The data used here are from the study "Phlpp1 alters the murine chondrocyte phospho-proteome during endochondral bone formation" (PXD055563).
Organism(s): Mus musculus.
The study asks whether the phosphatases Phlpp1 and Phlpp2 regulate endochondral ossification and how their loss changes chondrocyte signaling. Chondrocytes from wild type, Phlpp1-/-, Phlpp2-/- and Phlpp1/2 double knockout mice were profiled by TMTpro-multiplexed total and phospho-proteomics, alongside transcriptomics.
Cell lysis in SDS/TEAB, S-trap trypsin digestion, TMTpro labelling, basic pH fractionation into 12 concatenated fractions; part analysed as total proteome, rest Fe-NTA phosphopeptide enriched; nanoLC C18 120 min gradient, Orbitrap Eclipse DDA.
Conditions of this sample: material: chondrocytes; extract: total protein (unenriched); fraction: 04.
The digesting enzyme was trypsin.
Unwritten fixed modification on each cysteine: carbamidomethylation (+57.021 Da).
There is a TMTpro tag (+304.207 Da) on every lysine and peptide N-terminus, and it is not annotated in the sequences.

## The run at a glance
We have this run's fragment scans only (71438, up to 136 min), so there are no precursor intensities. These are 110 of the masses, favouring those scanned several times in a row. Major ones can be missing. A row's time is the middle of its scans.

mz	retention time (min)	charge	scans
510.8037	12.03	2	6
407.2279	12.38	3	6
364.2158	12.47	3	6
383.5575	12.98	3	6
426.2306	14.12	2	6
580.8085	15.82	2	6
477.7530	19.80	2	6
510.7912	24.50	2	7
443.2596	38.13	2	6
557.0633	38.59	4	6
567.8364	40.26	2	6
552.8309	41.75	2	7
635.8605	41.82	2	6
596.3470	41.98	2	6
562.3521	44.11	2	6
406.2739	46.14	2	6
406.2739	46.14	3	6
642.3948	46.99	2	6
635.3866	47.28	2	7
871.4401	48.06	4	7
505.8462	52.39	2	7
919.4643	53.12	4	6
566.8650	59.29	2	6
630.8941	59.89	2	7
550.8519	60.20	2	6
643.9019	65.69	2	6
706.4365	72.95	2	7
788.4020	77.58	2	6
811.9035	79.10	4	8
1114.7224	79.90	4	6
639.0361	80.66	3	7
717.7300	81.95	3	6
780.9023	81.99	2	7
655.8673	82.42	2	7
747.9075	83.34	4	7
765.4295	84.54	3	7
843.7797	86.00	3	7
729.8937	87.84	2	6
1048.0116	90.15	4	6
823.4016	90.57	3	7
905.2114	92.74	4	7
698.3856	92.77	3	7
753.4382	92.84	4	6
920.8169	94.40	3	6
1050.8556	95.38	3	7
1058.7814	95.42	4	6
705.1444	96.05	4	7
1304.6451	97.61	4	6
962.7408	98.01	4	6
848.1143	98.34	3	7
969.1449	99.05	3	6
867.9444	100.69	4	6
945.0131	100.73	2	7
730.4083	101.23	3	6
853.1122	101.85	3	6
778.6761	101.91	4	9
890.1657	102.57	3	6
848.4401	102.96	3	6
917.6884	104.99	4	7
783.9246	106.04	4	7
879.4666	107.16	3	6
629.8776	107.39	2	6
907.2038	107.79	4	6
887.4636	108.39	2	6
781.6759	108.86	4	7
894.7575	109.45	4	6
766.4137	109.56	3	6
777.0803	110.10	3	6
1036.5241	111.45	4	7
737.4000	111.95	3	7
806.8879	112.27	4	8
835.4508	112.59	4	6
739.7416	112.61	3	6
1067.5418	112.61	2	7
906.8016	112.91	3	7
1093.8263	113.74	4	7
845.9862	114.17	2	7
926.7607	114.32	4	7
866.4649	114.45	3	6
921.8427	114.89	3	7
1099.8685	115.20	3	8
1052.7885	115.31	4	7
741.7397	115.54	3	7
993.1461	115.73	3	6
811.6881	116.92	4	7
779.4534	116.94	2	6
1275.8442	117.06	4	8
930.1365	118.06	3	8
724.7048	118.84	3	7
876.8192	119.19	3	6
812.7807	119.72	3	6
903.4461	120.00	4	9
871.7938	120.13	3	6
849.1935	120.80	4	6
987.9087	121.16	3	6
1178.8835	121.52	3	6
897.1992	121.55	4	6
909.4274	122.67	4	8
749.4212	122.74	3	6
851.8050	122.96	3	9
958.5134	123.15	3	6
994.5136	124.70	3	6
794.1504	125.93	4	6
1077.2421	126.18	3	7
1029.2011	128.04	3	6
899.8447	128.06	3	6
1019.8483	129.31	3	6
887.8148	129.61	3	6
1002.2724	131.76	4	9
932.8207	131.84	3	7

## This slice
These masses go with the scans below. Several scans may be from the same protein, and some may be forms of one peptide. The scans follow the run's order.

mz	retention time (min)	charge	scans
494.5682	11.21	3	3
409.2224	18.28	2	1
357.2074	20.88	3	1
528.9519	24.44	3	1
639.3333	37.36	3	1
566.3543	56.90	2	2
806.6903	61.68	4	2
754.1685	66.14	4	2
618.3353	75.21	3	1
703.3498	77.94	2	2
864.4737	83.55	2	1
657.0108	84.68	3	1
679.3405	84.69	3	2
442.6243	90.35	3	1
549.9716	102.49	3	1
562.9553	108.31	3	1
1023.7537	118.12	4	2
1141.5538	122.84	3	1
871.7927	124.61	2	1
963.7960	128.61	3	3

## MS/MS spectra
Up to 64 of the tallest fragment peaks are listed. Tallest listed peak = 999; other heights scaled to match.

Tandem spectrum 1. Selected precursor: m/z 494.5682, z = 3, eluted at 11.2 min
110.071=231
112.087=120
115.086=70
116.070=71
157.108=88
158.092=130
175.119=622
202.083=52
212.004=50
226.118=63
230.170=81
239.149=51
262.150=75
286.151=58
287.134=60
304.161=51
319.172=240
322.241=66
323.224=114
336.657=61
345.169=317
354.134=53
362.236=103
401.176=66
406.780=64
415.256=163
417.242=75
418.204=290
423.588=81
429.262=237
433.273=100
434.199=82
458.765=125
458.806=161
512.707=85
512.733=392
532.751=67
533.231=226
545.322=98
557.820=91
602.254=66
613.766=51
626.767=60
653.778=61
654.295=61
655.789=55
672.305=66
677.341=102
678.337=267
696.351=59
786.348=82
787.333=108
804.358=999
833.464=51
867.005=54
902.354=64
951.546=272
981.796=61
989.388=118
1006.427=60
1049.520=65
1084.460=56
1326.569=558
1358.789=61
Likeliest peptide: GNSDDRDNER
P(correct): 99%
Source protein: Paternally-expressed gene 3 protein (Peg3, Q3URU2)
Labelled peaks:
112.087	Imm-R-17
157.108	y1-18
158.092	y1-17
175.119	y1
202.083	internal-NS
286.151	y2-18
287.134	y2-17
304.161	y2
336.657	y5-17(2+)
345.169	y5(2+)
362.236	b1
401.176	y3-17
418.204	y3
532.751	b7(2+)
533.231	y4
654.295	b9(2+)
672.305	y5-17
678.337	b4
786.348	y6-18
787.333	y6-17
804.358	y6
902.354	y7-17
989.388	y8-17

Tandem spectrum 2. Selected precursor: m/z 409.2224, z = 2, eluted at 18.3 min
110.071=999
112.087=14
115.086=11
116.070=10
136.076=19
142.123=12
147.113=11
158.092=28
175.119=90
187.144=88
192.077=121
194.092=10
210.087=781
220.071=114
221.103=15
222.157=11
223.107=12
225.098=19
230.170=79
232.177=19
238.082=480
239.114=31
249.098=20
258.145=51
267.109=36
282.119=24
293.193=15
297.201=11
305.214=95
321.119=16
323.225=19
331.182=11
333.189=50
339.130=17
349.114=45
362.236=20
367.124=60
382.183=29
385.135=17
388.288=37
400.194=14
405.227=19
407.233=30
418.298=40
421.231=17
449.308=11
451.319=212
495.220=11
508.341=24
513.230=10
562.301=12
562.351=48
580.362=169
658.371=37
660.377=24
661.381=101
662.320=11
Likeliest peptide: unassigned

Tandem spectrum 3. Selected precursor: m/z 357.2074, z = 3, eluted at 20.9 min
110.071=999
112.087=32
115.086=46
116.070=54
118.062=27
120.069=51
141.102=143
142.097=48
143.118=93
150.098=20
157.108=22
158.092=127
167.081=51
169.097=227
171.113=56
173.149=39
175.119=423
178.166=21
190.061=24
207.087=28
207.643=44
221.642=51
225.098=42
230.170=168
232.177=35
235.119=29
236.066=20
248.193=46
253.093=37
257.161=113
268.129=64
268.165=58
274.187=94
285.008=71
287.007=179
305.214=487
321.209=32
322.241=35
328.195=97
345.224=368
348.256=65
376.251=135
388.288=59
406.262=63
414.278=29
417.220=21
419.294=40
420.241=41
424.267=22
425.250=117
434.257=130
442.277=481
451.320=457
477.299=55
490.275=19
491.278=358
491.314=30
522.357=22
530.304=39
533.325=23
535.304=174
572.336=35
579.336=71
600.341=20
Likeliest peptide: ADHPAVR
P(correct): 99%
Source protein: CGG triplet repeat-binding protein 1 (Cggbp1, Q8BHG9)
Labelled peaks:
110.071	Imm-H
112.087	Imm-R-17
141.102	internal-PA-28
143.118	internal-AV-28
157.108	y1-18
158.092	y1-17
169.097	internal-PA
171.113	internal-AV
175.119	y1
221.642	y4(2+)
225.098	internal-DH-28
235.119	internal-HP
253.093	internal-DH
257.161	y2-17
268.165	internal-PAV
274.187	y2
305.214	tag ion
328.195	y3-17
345.224	y3
348.256	a1
376.251	b1
424.267	y4-18
425.250	y4-17
442.277	y4
491.278	b2
535.304	precursor(2+)
579.336	y5
600.341	a3

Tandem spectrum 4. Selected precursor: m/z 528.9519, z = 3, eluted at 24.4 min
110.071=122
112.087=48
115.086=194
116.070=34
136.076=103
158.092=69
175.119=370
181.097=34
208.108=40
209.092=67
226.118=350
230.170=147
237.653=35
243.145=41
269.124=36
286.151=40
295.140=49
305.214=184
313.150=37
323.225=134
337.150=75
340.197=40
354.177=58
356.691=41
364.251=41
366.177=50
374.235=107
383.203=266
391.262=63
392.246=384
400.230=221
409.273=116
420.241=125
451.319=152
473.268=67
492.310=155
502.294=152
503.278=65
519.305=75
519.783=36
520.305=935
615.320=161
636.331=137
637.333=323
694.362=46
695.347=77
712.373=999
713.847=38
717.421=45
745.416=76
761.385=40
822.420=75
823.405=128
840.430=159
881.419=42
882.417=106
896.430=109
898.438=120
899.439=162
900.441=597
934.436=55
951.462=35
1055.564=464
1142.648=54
Likeliest peptide: SQPQQPSQPQR
P(correct): 99%
Source protein: BRCA2-interacting transcriptional repressor EMSY (Emsy, Q8BMB0)
Labelled peaks:
112.087	Imm-R-17
158.092	y1-17
175.119	y1
226.118	internal-QP
286.151	y2-17
295.140	internal-QPS-18
305.214	tag ion
313.150	internal-QPS
354.177	internal-QPQ
356.691	y6(2+)
364.251	a1
383.203	y3-17
392.246	b1
400.230	y3
492.310	a2
502.294	b2-18
503.278	b2-17
520.305	b2
615.320	y5
694.362	y6-18
695.347	y6-17
712.373	y6
717.421	a4
745.416	b4
822.420	y7-18
823.405	y7-17
840.430	y7
951.462	y8-17

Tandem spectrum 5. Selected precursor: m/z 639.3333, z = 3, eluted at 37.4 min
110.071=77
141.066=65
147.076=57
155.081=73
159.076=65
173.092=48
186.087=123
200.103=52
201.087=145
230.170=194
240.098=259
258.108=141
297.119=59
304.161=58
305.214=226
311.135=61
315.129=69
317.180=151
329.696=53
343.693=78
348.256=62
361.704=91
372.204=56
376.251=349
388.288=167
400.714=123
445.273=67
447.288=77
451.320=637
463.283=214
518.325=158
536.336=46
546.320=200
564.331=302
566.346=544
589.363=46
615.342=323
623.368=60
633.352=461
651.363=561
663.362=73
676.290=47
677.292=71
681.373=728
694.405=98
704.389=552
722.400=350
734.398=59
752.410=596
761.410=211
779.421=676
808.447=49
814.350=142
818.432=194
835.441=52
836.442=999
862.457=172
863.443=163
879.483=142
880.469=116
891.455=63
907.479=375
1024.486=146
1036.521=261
Likeliest peptide: ASTSAGGAEQADDK
P(correct): 99%
Source protein: Paternally-expressed gene 3 protein (Peg3, Q3URU2)
Labelled peaks:
141.066	internal-SA-18
159.076	internal-SA
173.092	internal-AE-28
186.087	internal-AGG
200.103	internal-QA
201.087	internal-AE
240.098	internal-EQ-18
258.108	internal-EQ
305.214	tag ion
315.129	internal-QAD
348.256	a1
376.251	b1
445.273	b2-18
451.320	y1
463.283	b2
536.336	a3
546.320	b3-18
564.331	b3
566.346	y2
623.368	a4
633.352	b4-18
651.363	b4
663.362	y3-18
681.373	y3
694.405	a5
704.389	b5-18
722.400	b5
734.398	y4-18
752.410	y4
761.410	b6-18
779.421	b6
808.447	a7
818.432	b7-18
836.442	b7
862.457	y5-18
863.443	y5-17
879.483	a8
880.469	y5
907.479	b8
1036.521	b9

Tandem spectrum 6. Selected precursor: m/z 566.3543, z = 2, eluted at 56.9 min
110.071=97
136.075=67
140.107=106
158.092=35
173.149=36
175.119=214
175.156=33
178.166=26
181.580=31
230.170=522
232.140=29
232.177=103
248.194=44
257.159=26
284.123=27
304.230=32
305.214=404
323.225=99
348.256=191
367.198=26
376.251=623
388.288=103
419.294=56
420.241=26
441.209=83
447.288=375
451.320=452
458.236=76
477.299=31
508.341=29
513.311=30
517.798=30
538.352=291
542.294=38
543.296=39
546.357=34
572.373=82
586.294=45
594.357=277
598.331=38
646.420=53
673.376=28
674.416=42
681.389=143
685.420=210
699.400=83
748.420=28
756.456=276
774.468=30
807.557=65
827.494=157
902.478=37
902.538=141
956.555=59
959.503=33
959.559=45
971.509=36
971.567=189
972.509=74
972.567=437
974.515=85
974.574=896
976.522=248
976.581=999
Likeliest peptide: no peptide assigned

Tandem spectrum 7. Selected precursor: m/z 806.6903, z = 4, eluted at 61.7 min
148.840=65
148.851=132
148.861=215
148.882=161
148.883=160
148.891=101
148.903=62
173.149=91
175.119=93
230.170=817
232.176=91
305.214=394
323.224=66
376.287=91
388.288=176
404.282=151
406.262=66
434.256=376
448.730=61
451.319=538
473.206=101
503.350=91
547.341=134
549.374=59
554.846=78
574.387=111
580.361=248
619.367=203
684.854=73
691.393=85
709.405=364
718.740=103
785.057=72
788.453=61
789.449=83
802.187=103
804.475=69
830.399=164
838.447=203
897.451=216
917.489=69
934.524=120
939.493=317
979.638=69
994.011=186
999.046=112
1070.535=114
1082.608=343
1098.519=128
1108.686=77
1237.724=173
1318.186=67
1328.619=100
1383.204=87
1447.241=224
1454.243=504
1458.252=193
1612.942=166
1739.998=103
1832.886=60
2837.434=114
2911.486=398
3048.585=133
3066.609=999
Likeliest peptide: EIKEEPKEEEMTEEEK
P(correct): 99%
Source protein: Transcription elongation regulator 1 (Tcerg1, Q8CGF7)
Labelled peaks:
305.214	tag ion
406.262	a1
434.256	b1
451.319	y1
547.341	b2
554.846	b4(2+)
580.361	y2
619.367	b5(2+)
691.393	y3-18
709.405	y3
718.740	b10(3+)
802.187	precursor-18(4+)
804.475	internal-IKEE
838.447	y4
917.489	internal-PKEEE
939.493	y5
979.638	b3
994.011	y11(2+)
1070.535	y6
1108.686	b4
1237.724	b5
1328.619	y8

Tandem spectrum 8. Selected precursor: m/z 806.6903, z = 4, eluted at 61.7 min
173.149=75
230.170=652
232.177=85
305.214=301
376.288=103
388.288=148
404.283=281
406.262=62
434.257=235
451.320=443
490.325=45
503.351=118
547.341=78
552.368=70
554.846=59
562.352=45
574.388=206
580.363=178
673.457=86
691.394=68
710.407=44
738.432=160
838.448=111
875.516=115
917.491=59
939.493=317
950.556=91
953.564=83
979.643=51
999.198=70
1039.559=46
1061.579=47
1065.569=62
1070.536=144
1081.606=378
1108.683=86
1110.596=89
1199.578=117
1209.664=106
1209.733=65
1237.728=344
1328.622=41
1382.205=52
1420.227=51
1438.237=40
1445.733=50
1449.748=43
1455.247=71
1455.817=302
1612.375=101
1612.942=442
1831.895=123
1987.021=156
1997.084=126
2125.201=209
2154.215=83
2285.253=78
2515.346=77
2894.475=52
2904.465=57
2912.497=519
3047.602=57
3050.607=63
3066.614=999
Same precursor as scan 7 and at about the same time. Shared peaks include scan 7's b4(2+), b5, y1, y2, y4, y5, y6 and y8.
Likeliest peptide: EIKEEPKEEEMTEEEK
P(correct): 99%
Source protein: Transcription elongation regulator 1 (Tcerg1, Q8CGF7)
Labelled peaks:
305.214	tag ion
406.262	a1
434.257	b1
451.320	y1
490.325	b3(2+)
547.341	b2
554.846	b4(2+)
562.352	y2-18
580.363	y2
691.394	y3-18
838.448	y4
917.491	internal-PKEEE
939.493	y5
979.643	b3
1070.536	y6
1108.683	b4
1199.578	y7
1209.733	a5
1237.728	b5
1328.622	y8
1612.375	precursor(2+)
1987.021	y11
2154.215	b10
2285.253	b11
2515.346	b13

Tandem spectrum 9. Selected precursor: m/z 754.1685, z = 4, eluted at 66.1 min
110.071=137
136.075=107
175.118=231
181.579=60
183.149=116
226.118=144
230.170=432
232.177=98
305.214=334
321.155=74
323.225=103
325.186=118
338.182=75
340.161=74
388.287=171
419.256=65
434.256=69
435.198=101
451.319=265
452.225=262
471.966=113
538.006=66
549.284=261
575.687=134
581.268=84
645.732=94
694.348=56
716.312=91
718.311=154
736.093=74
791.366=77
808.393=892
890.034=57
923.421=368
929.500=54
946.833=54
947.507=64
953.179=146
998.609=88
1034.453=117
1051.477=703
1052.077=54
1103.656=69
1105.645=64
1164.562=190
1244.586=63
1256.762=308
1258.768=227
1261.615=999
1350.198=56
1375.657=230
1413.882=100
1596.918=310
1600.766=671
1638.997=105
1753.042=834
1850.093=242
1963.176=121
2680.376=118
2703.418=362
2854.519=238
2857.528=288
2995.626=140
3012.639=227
Likeliest peptide: EDKKPQNPIQDNLENYR
P(correct): 99%
Source protein: Paternally-expressed gene 3 protein (Peg3, Q3URU2)
Labelled peaks:
136.075	Imm-Y
175.118	y1
226.118	internal-PQ
305.214	tag ion
321.155	y2-17
325.186	internal-NPI
338.182	y2
340.161	internal-PQN
434.256	b1
435.198	y3-17
452.225	y3
471.966	b4(3+)
549.284	b2
581.268	y4
694.348	y5
736.093	b11(3+)
791.366	y6-17
808.393	y6
923.421	y7
1034.453	y8-17
1051.477	y8
1164.562	y9
1244.586	y10-17
1261.615	y10
1375.657	y11
1413.882	b4
1600.766	y13
1638.997	b6
1753.042	b7
1850.093	b8
1963.176	b9

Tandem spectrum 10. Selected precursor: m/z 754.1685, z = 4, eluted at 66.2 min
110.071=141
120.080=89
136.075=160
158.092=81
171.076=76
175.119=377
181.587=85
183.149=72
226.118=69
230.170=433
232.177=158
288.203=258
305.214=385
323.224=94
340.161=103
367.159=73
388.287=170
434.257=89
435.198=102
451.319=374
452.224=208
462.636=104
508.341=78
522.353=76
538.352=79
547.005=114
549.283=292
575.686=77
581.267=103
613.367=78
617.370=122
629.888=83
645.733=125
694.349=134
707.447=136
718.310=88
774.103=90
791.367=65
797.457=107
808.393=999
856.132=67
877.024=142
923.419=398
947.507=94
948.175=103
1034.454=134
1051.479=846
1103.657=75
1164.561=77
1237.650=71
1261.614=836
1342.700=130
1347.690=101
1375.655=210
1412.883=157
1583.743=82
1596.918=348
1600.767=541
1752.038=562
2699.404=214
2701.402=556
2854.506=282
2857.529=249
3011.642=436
The same precursor as scan 9 and at about the same time. Recurring here: that scan's y5, y6, y7, y8, y9, y10, y11 and y13.
Likeliest peptide: EDKKPQNPIQDNLENYR
P(correct): 99%
Source protein: Paternally-expressed gene 3 protein (Peg3, Q3URU2)
Labelled peaks:
136.075	Imm-Y
158.092	y1-17
175.119	y1
226.118	internal-PQ
305.214	tag ion
340.161	internal-PQN
434.257	b1
435.198	y3-17
452.224	y3
547.005	b6(3+)
549.283	b2
581.267	y4
617.370	b8(3+)
694.349	y5
707.447	b4(2+)
774.103	b12(3+)
791.367	y6-17
808.393	y6
877.024	b7(2+)
923.419	y7
1034.454	y8-17
1051.479	y8
1164.561	y9
1261.614	y10
1375.655	y11
1583.743	y13-17
1600.767	y13

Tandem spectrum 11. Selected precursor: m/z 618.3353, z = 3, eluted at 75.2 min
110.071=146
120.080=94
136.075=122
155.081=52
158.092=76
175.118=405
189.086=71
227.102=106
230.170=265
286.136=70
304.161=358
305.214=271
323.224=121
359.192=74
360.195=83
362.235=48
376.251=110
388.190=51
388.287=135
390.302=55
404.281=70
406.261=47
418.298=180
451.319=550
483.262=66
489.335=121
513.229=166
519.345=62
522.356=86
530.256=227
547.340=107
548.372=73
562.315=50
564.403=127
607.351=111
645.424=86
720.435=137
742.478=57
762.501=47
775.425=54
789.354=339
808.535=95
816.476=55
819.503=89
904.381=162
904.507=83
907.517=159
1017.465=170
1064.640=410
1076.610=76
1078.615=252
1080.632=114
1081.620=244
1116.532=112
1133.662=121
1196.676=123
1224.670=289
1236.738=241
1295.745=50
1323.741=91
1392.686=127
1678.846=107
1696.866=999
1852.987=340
Likeliest peptide: RYLVLDCVPEER
P(correct): 99%
Source protein: Transcription elongation regulator 1 (Tcerg1, Q8CGF7)
Labelled peaks:
136.075	Imm-Y
158.092	y1-17
175.118	y1
304.161	y2
305.214	tag ion
513.229	y4-17
530.256	y4
607.351	b2-17
720.435	b3-17
775.425	b10(2+)
789.354	y6
819.503	b4-17
904.381	y7
1017.465	y8
1064.640	b6
1116.532	y9
1196.676	a7
1224.670	b7
1295.745	a8
1323.741	b8
1392.686	y11
1852.987	precursor

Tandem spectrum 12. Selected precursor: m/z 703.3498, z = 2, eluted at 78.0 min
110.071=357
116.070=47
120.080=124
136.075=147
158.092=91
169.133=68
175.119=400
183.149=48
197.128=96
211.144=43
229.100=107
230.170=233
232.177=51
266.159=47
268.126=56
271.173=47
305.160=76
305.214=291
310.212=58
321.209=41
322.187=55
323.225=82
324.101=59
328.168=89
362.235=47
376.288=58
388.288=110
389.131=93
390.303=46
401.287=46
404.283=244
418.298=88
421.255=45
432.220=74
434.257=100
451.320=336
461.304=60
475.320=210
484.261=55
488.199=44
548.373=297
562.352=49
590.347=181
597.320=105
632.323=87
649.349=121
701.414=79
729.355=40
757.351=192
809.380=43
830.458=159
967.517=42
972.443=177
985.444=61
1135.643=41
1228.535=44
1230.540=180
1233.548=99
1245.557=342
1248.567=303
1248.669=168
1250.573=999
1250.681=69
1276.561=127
Likeliest peptide: EYCPMVFR
P(correct): 99%
Source protein: Phosphatidylinositol 5-phosphate 4-kinase type-2 alpha (Pip4k2a, O70172) (or a close relative)
Labelled peaks:
120.080	Imm-F
136.075	Imm-Y
158.092	y1-17
175.119	y1
305.160	y2-17
305.214	tag ion
322.187	y2
328.168	internal-PMV
389.131	internal-CPM
421.255	y3
434.257	b1
488.199	internal-CPMV
597.320	b2
632.323	y5-17
649.349	y5
729.355	a3
757.351	b3
809.380	y6
972.443	y7
985.444	b5

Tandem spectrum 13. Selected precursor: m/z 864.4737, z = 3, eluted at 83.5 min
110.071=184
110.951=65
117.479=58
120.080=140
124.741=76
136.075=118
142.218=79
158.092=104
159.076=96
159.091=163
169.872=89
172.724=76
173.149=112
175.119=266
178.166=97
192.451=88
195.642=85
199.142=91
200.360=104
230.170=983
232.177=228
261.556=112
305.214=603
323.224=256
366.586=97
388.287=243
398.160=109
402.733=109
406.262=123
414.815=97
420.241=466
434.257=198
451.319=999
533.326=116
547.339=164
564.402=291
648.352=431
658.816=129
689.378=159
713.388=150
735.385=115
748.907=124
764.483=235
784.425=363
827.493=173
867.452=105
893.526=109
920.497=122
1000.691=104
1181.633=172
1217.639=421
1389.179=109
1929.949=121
Likeliest peptide: DIDSEKEAAMEAEIK
P(correct): 99%
Source protein: Transcription elongation regulator 1 (Tcerg1, Q8CGF7)
Labelled peaks:
305.214	tag ion
420.241	b1
451.319	y1
533.326	b2
564.402	y2
648.352	b3
713.388	b7(2+)
735.385	b4
748.907	b8(2+)
764.483	y4
784.425	b9(2+)
893.526	y5
920.497	y11-17(2+)

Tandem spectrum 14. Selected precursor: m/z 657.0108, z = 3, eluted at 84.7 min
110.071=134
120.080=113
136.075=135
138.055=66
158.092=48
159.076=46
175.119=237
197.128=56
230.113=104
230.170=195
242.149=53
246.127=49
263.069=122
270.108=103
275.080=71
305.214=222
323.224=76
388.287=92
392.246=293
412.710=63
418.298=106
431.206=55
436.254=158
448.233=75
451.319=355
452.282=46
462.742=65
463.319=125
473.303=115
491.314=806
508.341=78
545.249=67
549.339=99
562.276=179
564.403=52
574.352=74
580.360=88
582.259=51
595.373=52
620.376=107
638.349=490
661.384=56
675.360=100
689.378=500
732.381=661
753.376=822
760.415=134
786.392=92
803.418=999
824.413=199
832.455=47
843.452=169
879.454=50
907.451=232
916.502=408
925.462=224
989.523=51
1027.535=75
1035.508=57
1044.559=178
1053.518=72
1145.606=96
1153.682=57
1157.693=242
Likeliest peptide: SVM[+15.9949]DATQIAGLNCLR
P(correct): 99%
Source protein: Heat shock 70 kDa protein 4 (Hspa4, Q61316)
Labelled peaks:
158.092	y1-17
175.119	y1
230.113	internal-TQ
242.149	internal-QI
263.069	internal-M[+15.9949]D
275.080	internal-NC
305.214	tag ion
392.246	b1
431.206	y3-17
448.233	y3
463.319	a2
473.303	b2-18
491.314	b2
545.249	y4-17
562.276	y4
574.352	b3-64
638.349	b3
675.360	y5
689.378	b4-64
732.381	y6
753.376	b4
760.415	b5-64
786.392	y7-17
803.418	y7
824.413	b5
907.451	b6-18
916.502	y8
925.462	b6
989.523	b7-64
1027.535	y9-17
1035.508	b7-18
1044.559	y9
1053.518	b7
1145.606	y10

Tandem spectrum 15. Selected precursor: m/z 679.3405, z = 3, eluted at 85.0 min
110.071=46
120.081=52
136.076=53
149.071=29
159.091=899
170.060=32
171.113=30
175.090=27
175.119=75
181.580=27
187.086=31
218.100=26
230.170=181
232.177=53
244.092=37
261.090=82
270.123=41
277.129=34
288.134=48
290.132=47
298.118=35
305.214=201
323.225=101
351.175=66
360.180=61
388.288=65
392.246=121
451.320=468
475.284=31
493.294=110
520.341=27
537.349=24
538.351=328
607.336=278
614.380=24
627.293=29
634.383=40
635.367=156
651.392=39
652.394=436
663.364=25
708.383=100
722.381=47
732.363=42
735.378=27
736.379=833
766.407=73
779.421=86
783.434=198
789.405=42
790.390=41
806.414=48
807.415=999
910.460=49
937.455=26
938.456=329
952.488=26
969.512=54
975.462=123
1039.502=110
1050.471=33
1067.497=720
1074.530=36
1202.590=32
Likeliest peptide: STNEAMEWMNSK
P(correct): 99%
Source protein: Heat shock 70 kDa protein 4 (Hspa4, Q61316)
Labelled peaks:
159.091	Imm-W
244.092	internal-NE
261.090	internal-ME
305.214	tag ion
392.246	b1
451.320	y1
475.284	b2-18
493.294	b2
520.341	y2-18
538.351	y2
607.336	b3
634.383	y3-18
635.367	y3-17
652.394	y3
708.383	a4
736.379	b4
766.407	y4-17
779.421	a5
783.434	y4
789.405	b5-18
790.390	b5-17
807.415	b5
910.460	a6
938.456	b6
952.488	y5-17
969.512	y5
1039.502	a7
1050.471	b7-17
1067.497	b7

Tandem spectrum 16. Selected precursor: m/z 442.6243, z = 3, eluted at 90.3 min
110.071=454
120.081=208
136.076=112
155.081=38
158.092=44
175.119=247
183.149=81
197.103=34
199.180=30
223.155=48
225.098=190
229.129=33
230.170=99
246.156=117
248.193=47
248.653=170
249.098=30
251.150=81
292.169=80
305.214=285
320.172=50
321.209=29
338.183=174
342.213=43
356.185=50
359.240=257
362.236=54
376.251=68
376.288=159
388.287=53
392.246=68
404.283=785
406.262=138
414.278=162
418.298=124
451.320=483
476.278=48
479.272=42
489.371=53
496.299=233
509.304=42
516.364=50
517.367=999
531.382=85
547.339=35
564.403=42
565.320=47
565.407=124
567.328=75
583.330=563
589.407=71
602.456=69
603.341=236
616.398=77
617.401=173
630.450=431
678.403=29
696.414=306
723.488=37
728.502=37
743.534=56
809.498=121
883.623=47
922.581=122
Likeliest peptide: VLLLSHLAR
P(correct): 99%
Source protein: Translocation protein SEC63 homolog (Sec63, Q8VHE0)
Labelled peaks:
110.071	Imm-H
158.092	y1-17
175.119	y1
197.103	internal-SH-28
223.155	internal-HL-28
225.098	internal-SH
229.129	y2-17
246.156	y2
248.653	y4(2+)
251.150	internal-HL
292.169	y5(2+)
305.214	tag ion
320.172	internal-LSH-18
338.183	internal-LSH
342.213	y3-17
359.240	y3
376.288	a1
404.283	b1
479.272	y4-17
489.371	a2
496.299	y4
517.367	b2
565.320	y5-18
583.330	y5
602.456	a3
630.450	b3
678.403	y6-18
696.414	y6
743.534	b4
809.498	y7
922.581	y8

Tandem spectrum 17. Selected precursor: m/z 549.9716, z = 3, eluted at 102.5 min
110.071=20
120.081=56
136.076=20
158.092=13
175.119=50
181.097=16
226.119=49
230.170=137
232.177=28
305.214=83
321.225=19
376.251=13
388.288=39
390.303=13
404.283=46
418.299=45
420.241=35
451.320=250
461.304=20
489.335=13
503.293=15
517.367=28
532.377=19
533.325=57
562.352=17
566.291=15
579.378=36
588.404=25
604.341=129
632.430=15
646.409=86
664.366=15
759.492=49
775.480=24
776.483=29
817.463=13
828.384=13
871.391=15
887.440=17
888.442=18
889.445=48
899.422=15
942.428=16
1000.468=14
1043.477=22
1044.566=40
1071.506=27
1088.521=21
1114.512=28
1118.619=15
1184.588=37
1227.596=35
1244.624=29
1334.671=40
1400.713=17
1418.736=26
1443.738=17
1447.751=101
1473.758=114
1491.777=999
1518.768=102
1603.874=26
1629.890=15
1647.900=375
Likeliest peptide: VLATAFDTTLGGR with a sodium ion in place of a proton (+21.982 Da) (unlocalised)
P(correct): 40%
Source protein: Heat shock 70 kDa protein 4 (Hspa4, Q61316), if the peptide is right
Labelled peaks:
120.081	Imm-F
158.092	y1-17
175.119	y1
305.214	tag ion
404.283	b1
503.293	y5
517.367	b2
588.404	b3
604.341	y6
871.391	y8-17
942.428	y9-17
1043.477	y10-17
1044.566	b7
1114.512	y11-17
1227.596	y12-17
1244.624	y12
1647.900	precursor

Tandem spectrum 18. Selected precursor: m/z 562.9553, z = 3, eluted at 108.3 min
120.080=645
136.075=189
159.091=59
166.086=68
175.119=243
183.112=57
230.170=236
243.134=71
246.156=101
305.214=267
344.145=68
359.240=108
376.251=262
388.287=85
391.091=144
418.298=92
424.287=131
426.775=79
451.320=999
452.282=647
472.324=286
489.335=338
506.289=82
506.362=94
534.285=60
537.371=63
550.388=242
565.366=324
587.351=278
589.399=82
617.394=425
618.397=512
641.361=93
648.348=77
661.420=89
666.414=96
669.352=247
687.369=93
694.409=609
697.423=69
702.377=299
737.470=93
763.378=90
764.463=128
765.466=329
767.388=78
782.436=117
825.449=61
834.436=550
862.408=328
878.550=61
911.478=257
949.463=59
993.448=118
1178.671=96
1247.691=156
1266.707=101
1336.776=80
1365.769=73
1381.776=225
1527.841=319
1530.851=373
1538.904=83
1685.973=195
Likeliest peptide: FLEMCDDLLAR
P(correct): 99%
Source protein: Heat shock 70 kDa protein 4 (Hspa4, Q61316)
Labelled peaks:
120.080	Imm-F
175.119	y1
246.156	y2
305.214	tag ion
344.145	internal-DDL
359.240	y3
391.091	internal-CDD
424.287	a1
452.282	b1
472.324	y4
537.371	a2
565.366	b2
587.351	y5
666.414	a3
694.409	b3
702.377	y6
825.449	b4
862.408	y7
993.448	y8

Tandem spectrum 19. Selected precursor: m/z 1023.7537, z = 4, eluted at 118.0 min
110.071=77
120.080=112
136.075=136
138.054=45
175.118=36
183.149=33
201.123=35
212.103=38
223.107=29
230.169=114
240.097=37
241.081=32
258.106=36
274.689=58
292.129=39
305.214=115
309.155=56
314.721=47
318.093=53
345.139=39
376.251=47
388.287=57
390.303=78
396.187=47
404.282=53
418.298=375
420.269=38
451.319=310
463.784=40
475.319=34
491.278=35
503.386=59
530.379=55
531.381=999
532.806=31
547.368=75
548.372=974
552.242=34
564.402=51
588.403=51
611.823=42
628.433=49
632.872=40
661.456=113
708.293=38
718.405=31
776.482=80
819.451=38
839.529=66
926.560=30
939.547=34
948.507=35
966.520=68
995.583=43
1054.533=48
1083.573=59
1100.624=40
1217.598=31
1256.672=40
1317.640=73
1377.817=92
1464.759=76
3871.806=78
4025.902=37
Likeliest peptide: LLPPNSSSSSFSYQFSDLDSAAVDSDMYDLPK
P(correct): 90%
Source protein: Emerin (Emd, O08579)
Labelled peaks:
120.080	Imm-F
136.075	Imm-Y
212.103	internal-PN
274.689	y2(2+)
292.129	internal-YQ
305.214	tag ion
309.155	internal-PPN
318.093	internal-DSD
345.139	internal-DSAA
390.303	a1
396.187	internal-PPNS
418.298	b1
451.319	y1
503.386	a2
531.381	b2
548.372	y2
628.433	b3
661.456	y3
776.482	y4
839.529	b5
926.560	b6
939.547	y5
995.583	b7-18
1100.624	b8
1256.672	b10-18

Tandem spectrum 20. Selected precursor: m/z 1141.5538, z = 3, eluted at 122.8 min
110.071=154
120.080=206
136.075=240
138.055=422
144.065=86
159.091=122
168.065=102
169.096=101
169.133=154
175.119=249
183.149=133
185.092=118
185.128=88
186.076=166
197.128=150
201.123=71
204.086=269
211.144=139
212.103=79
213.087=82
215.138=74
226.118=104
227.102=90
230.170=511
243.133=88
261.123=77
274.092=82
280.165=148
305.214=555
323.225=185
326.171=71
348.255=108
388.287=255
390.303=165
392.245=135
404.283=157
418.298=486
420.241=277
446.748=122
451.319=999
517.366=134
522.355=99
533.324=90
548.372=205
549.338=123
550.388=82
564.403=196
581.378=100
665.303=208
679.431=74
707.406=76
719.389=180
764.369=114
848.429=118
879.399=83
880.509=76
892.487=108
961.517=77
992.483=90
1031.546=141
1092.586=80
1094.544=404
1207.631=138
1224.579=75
Likeliest peptide: LMSANASDLPLSIECFM[+15.9949]NDIDVSGTMNR at M+1
P(correct): 80%
Competing matches: LMSANASDLP[+15.9949]LSIECFMNDIDVSGTMNR at M+1 (confidence 10%)
Source protein: Heat shock 70 kDa protein 4 (Hspa4, Q61316)
Labelled peaks (first sequence):
120.080	Imm-F
175.119	y1
305.214	tag ion
326.171	internal-DLP
390.303	a1
418.298	b1
549.338	b2
665.303	y6
707.406	b4
764.369	y7
879.399	y8
892.487	b6
961.517	b7-18
992.483	y9
1094.544	b8
1207.631	b9

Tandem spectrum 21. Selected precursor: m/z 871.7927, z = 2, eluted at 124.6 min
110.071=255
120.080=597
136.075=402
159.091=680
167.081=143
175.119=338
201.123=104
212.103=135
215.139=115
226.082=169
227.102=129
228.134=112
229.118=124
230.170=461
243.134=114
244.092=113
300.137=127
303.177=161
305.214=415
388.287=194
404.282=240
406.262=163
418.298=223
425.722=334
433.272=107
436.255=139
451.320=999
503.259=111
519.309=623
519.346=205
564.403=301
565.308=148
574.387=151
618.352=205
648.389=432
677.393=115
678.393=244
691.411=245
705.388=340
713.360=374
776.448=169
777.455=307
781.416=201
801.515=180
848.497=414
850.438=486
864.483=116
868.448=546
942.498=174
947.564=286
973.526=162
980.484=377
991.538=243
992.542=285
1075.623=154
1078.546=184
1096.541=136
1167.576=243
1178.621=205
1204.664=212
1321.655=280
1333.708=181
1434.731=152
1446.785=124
Likeliest peptide: unassigned
Several fragments fit a peptide of similar m/z: QGQYSPMAIEEQVAVIYAGVR, 3+, precursor 871.79. Ions: y1 175.119, y5 565.308, b3 618.352, y6 678.393, b4 781.416, y8 848.497, b5 868.448, y9 947.564, y10 1075.623, b7 1096.541, b8 1167.576, y11 1204.664, y12 1333.708

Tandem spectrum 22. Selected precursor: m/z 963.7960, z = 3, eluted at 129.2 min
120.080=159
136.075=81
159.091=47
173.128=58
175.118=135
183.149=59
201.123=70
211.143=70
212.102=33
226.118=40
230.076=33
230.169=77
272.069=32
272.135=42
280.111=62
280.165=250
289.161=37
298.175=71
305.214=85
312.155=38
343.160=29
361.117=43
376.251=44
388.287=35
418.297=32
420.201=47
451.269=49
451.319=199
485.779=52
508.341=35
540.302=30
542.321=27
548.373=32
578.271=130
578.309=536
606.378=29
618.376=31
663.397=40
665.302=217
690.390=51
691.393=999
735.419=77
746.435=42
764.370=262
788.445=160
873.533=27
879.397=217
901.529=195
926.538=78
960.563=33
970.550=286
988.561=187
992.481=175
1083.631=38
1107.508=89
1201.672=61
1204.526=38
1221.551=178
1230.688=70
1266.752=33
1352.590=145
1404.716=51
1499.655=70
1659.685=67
Likeliest peptide: ASDLPLSIECFMNDIDVSGTMNR
P(correct): 99%
Source protein: Heat shock 70 kDa protein 4 (Hspa4, Q61316)
Labelled peaks:
120.080	Imm-F
173.128	internal-LS-28
175.118	y1
183.149	internal-LP-28
201.123	internal-LS
211.143	internal-LP
230.076	internal-ND
272.135	y2-17
280.165	internal-PLS-18
289.161	y2
298.175	internal-PLS
305.214	tag ion
343.160	internal-NDI
361.117	internal-MND
376.251	b1
420.201	y3
540.302	internal-PLSIE
578.271	y5
578.309	b3
663.397	a4
665.302	y6
691.393	b4
764.370	y7
788.445	b5
873.533	a6
879.397	y8
901.529	b6
960.563	a7
970.550	b7-18
988.561	b7
992.481	y9
1083.631	b8-18
1107.508	y10
1204.526	y11-17
1221.551	y11
1230.688	b9
1352.590	y12
1499.655	y13
1659.685	y14

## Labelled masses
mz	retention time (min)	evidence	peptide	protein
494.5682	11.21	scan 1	GNSDDRDNER	Peg3
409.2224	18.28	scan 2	unknown	-
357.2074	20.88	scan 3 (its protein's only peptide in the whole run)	ADHPAVR	Cggbp1 (rests on one peptide)
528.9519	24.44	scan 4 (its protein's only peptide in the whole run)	SQPQQPSQPQR	Emsy (rests on one peptide)
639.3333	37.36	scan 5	ASTSAGGAEQADDK	Peg3
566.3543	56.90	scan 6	unknown	-
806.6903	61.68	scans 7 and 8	EIKEEPKEEEMTEEEK	Tcerg1
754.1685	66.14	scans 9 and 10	EDKKPQNPIQDNLENYR	Peg3
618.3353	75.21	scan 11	RYLVLDCVPEER	Tcerg1
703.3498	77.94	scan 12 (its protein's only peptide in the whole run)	EYCPMVFR	Pip4k2a (or a close relative) (rests on one peptide)
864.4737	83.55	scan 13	DIDSEKEAAMEAEIK	Tcerg1
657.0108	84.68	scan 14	SVM[+15.9949]DATQIAGLNCLR	Hspa4
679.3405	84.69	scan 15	STNEAMEWMNSK	Hspa4
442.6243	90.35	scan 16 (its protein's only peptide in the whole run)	VLLLSHLAR	Sec63 (rests on one peptide)
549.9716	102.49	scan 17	VLATAFDTTLGGR + a sodium ion in place of a proton (+21.982 Da) (site open) (only a guess)	Hspa4, if the peptide is right
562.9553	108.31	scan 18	FLEMCDDLLAR	Hspa4
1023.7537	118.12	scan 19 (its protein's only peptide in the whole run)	LLPPNSSSSSFSYQFSDLDSAAVDSDMYDLPK	Emd (rests on one peptide)
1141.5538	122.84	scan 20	LMSANASDLPLSIECFM[+15.9949]NDIDVSGTMNR at M+1 (site uncertain)	Hspa4
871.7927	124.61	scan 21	unknown	-
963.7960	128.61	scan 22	ASDLPLSIECFMNDIDVSGTMNR	Hspa4

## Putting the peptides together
- Scans 1, 5, 9 and 10: 3 peptides of Paternally-expressed gene 3 protein (Peg3, Q3URU2). These scans cover residues 111-127, 461-470 and 1532-1545 of its 1571 residues.
- Scans 7, 8, 11 and 13: 3 peptides of Transcription elongation regulator 1 (Tcerg1, Q8CGF7). These scans cover residues 503-518, 637-651 and 1058-1069 of its 1100 residues.
- Scans 14, 15, 18, 20 and 22: 5 peptides of Heat shock 70 kDa protein 4 (Hspa4, Q61316). These scans cover residues 155-169, 276-303, 306-316 and 738-749 of its 841 residues. Scan 17 may belong here too.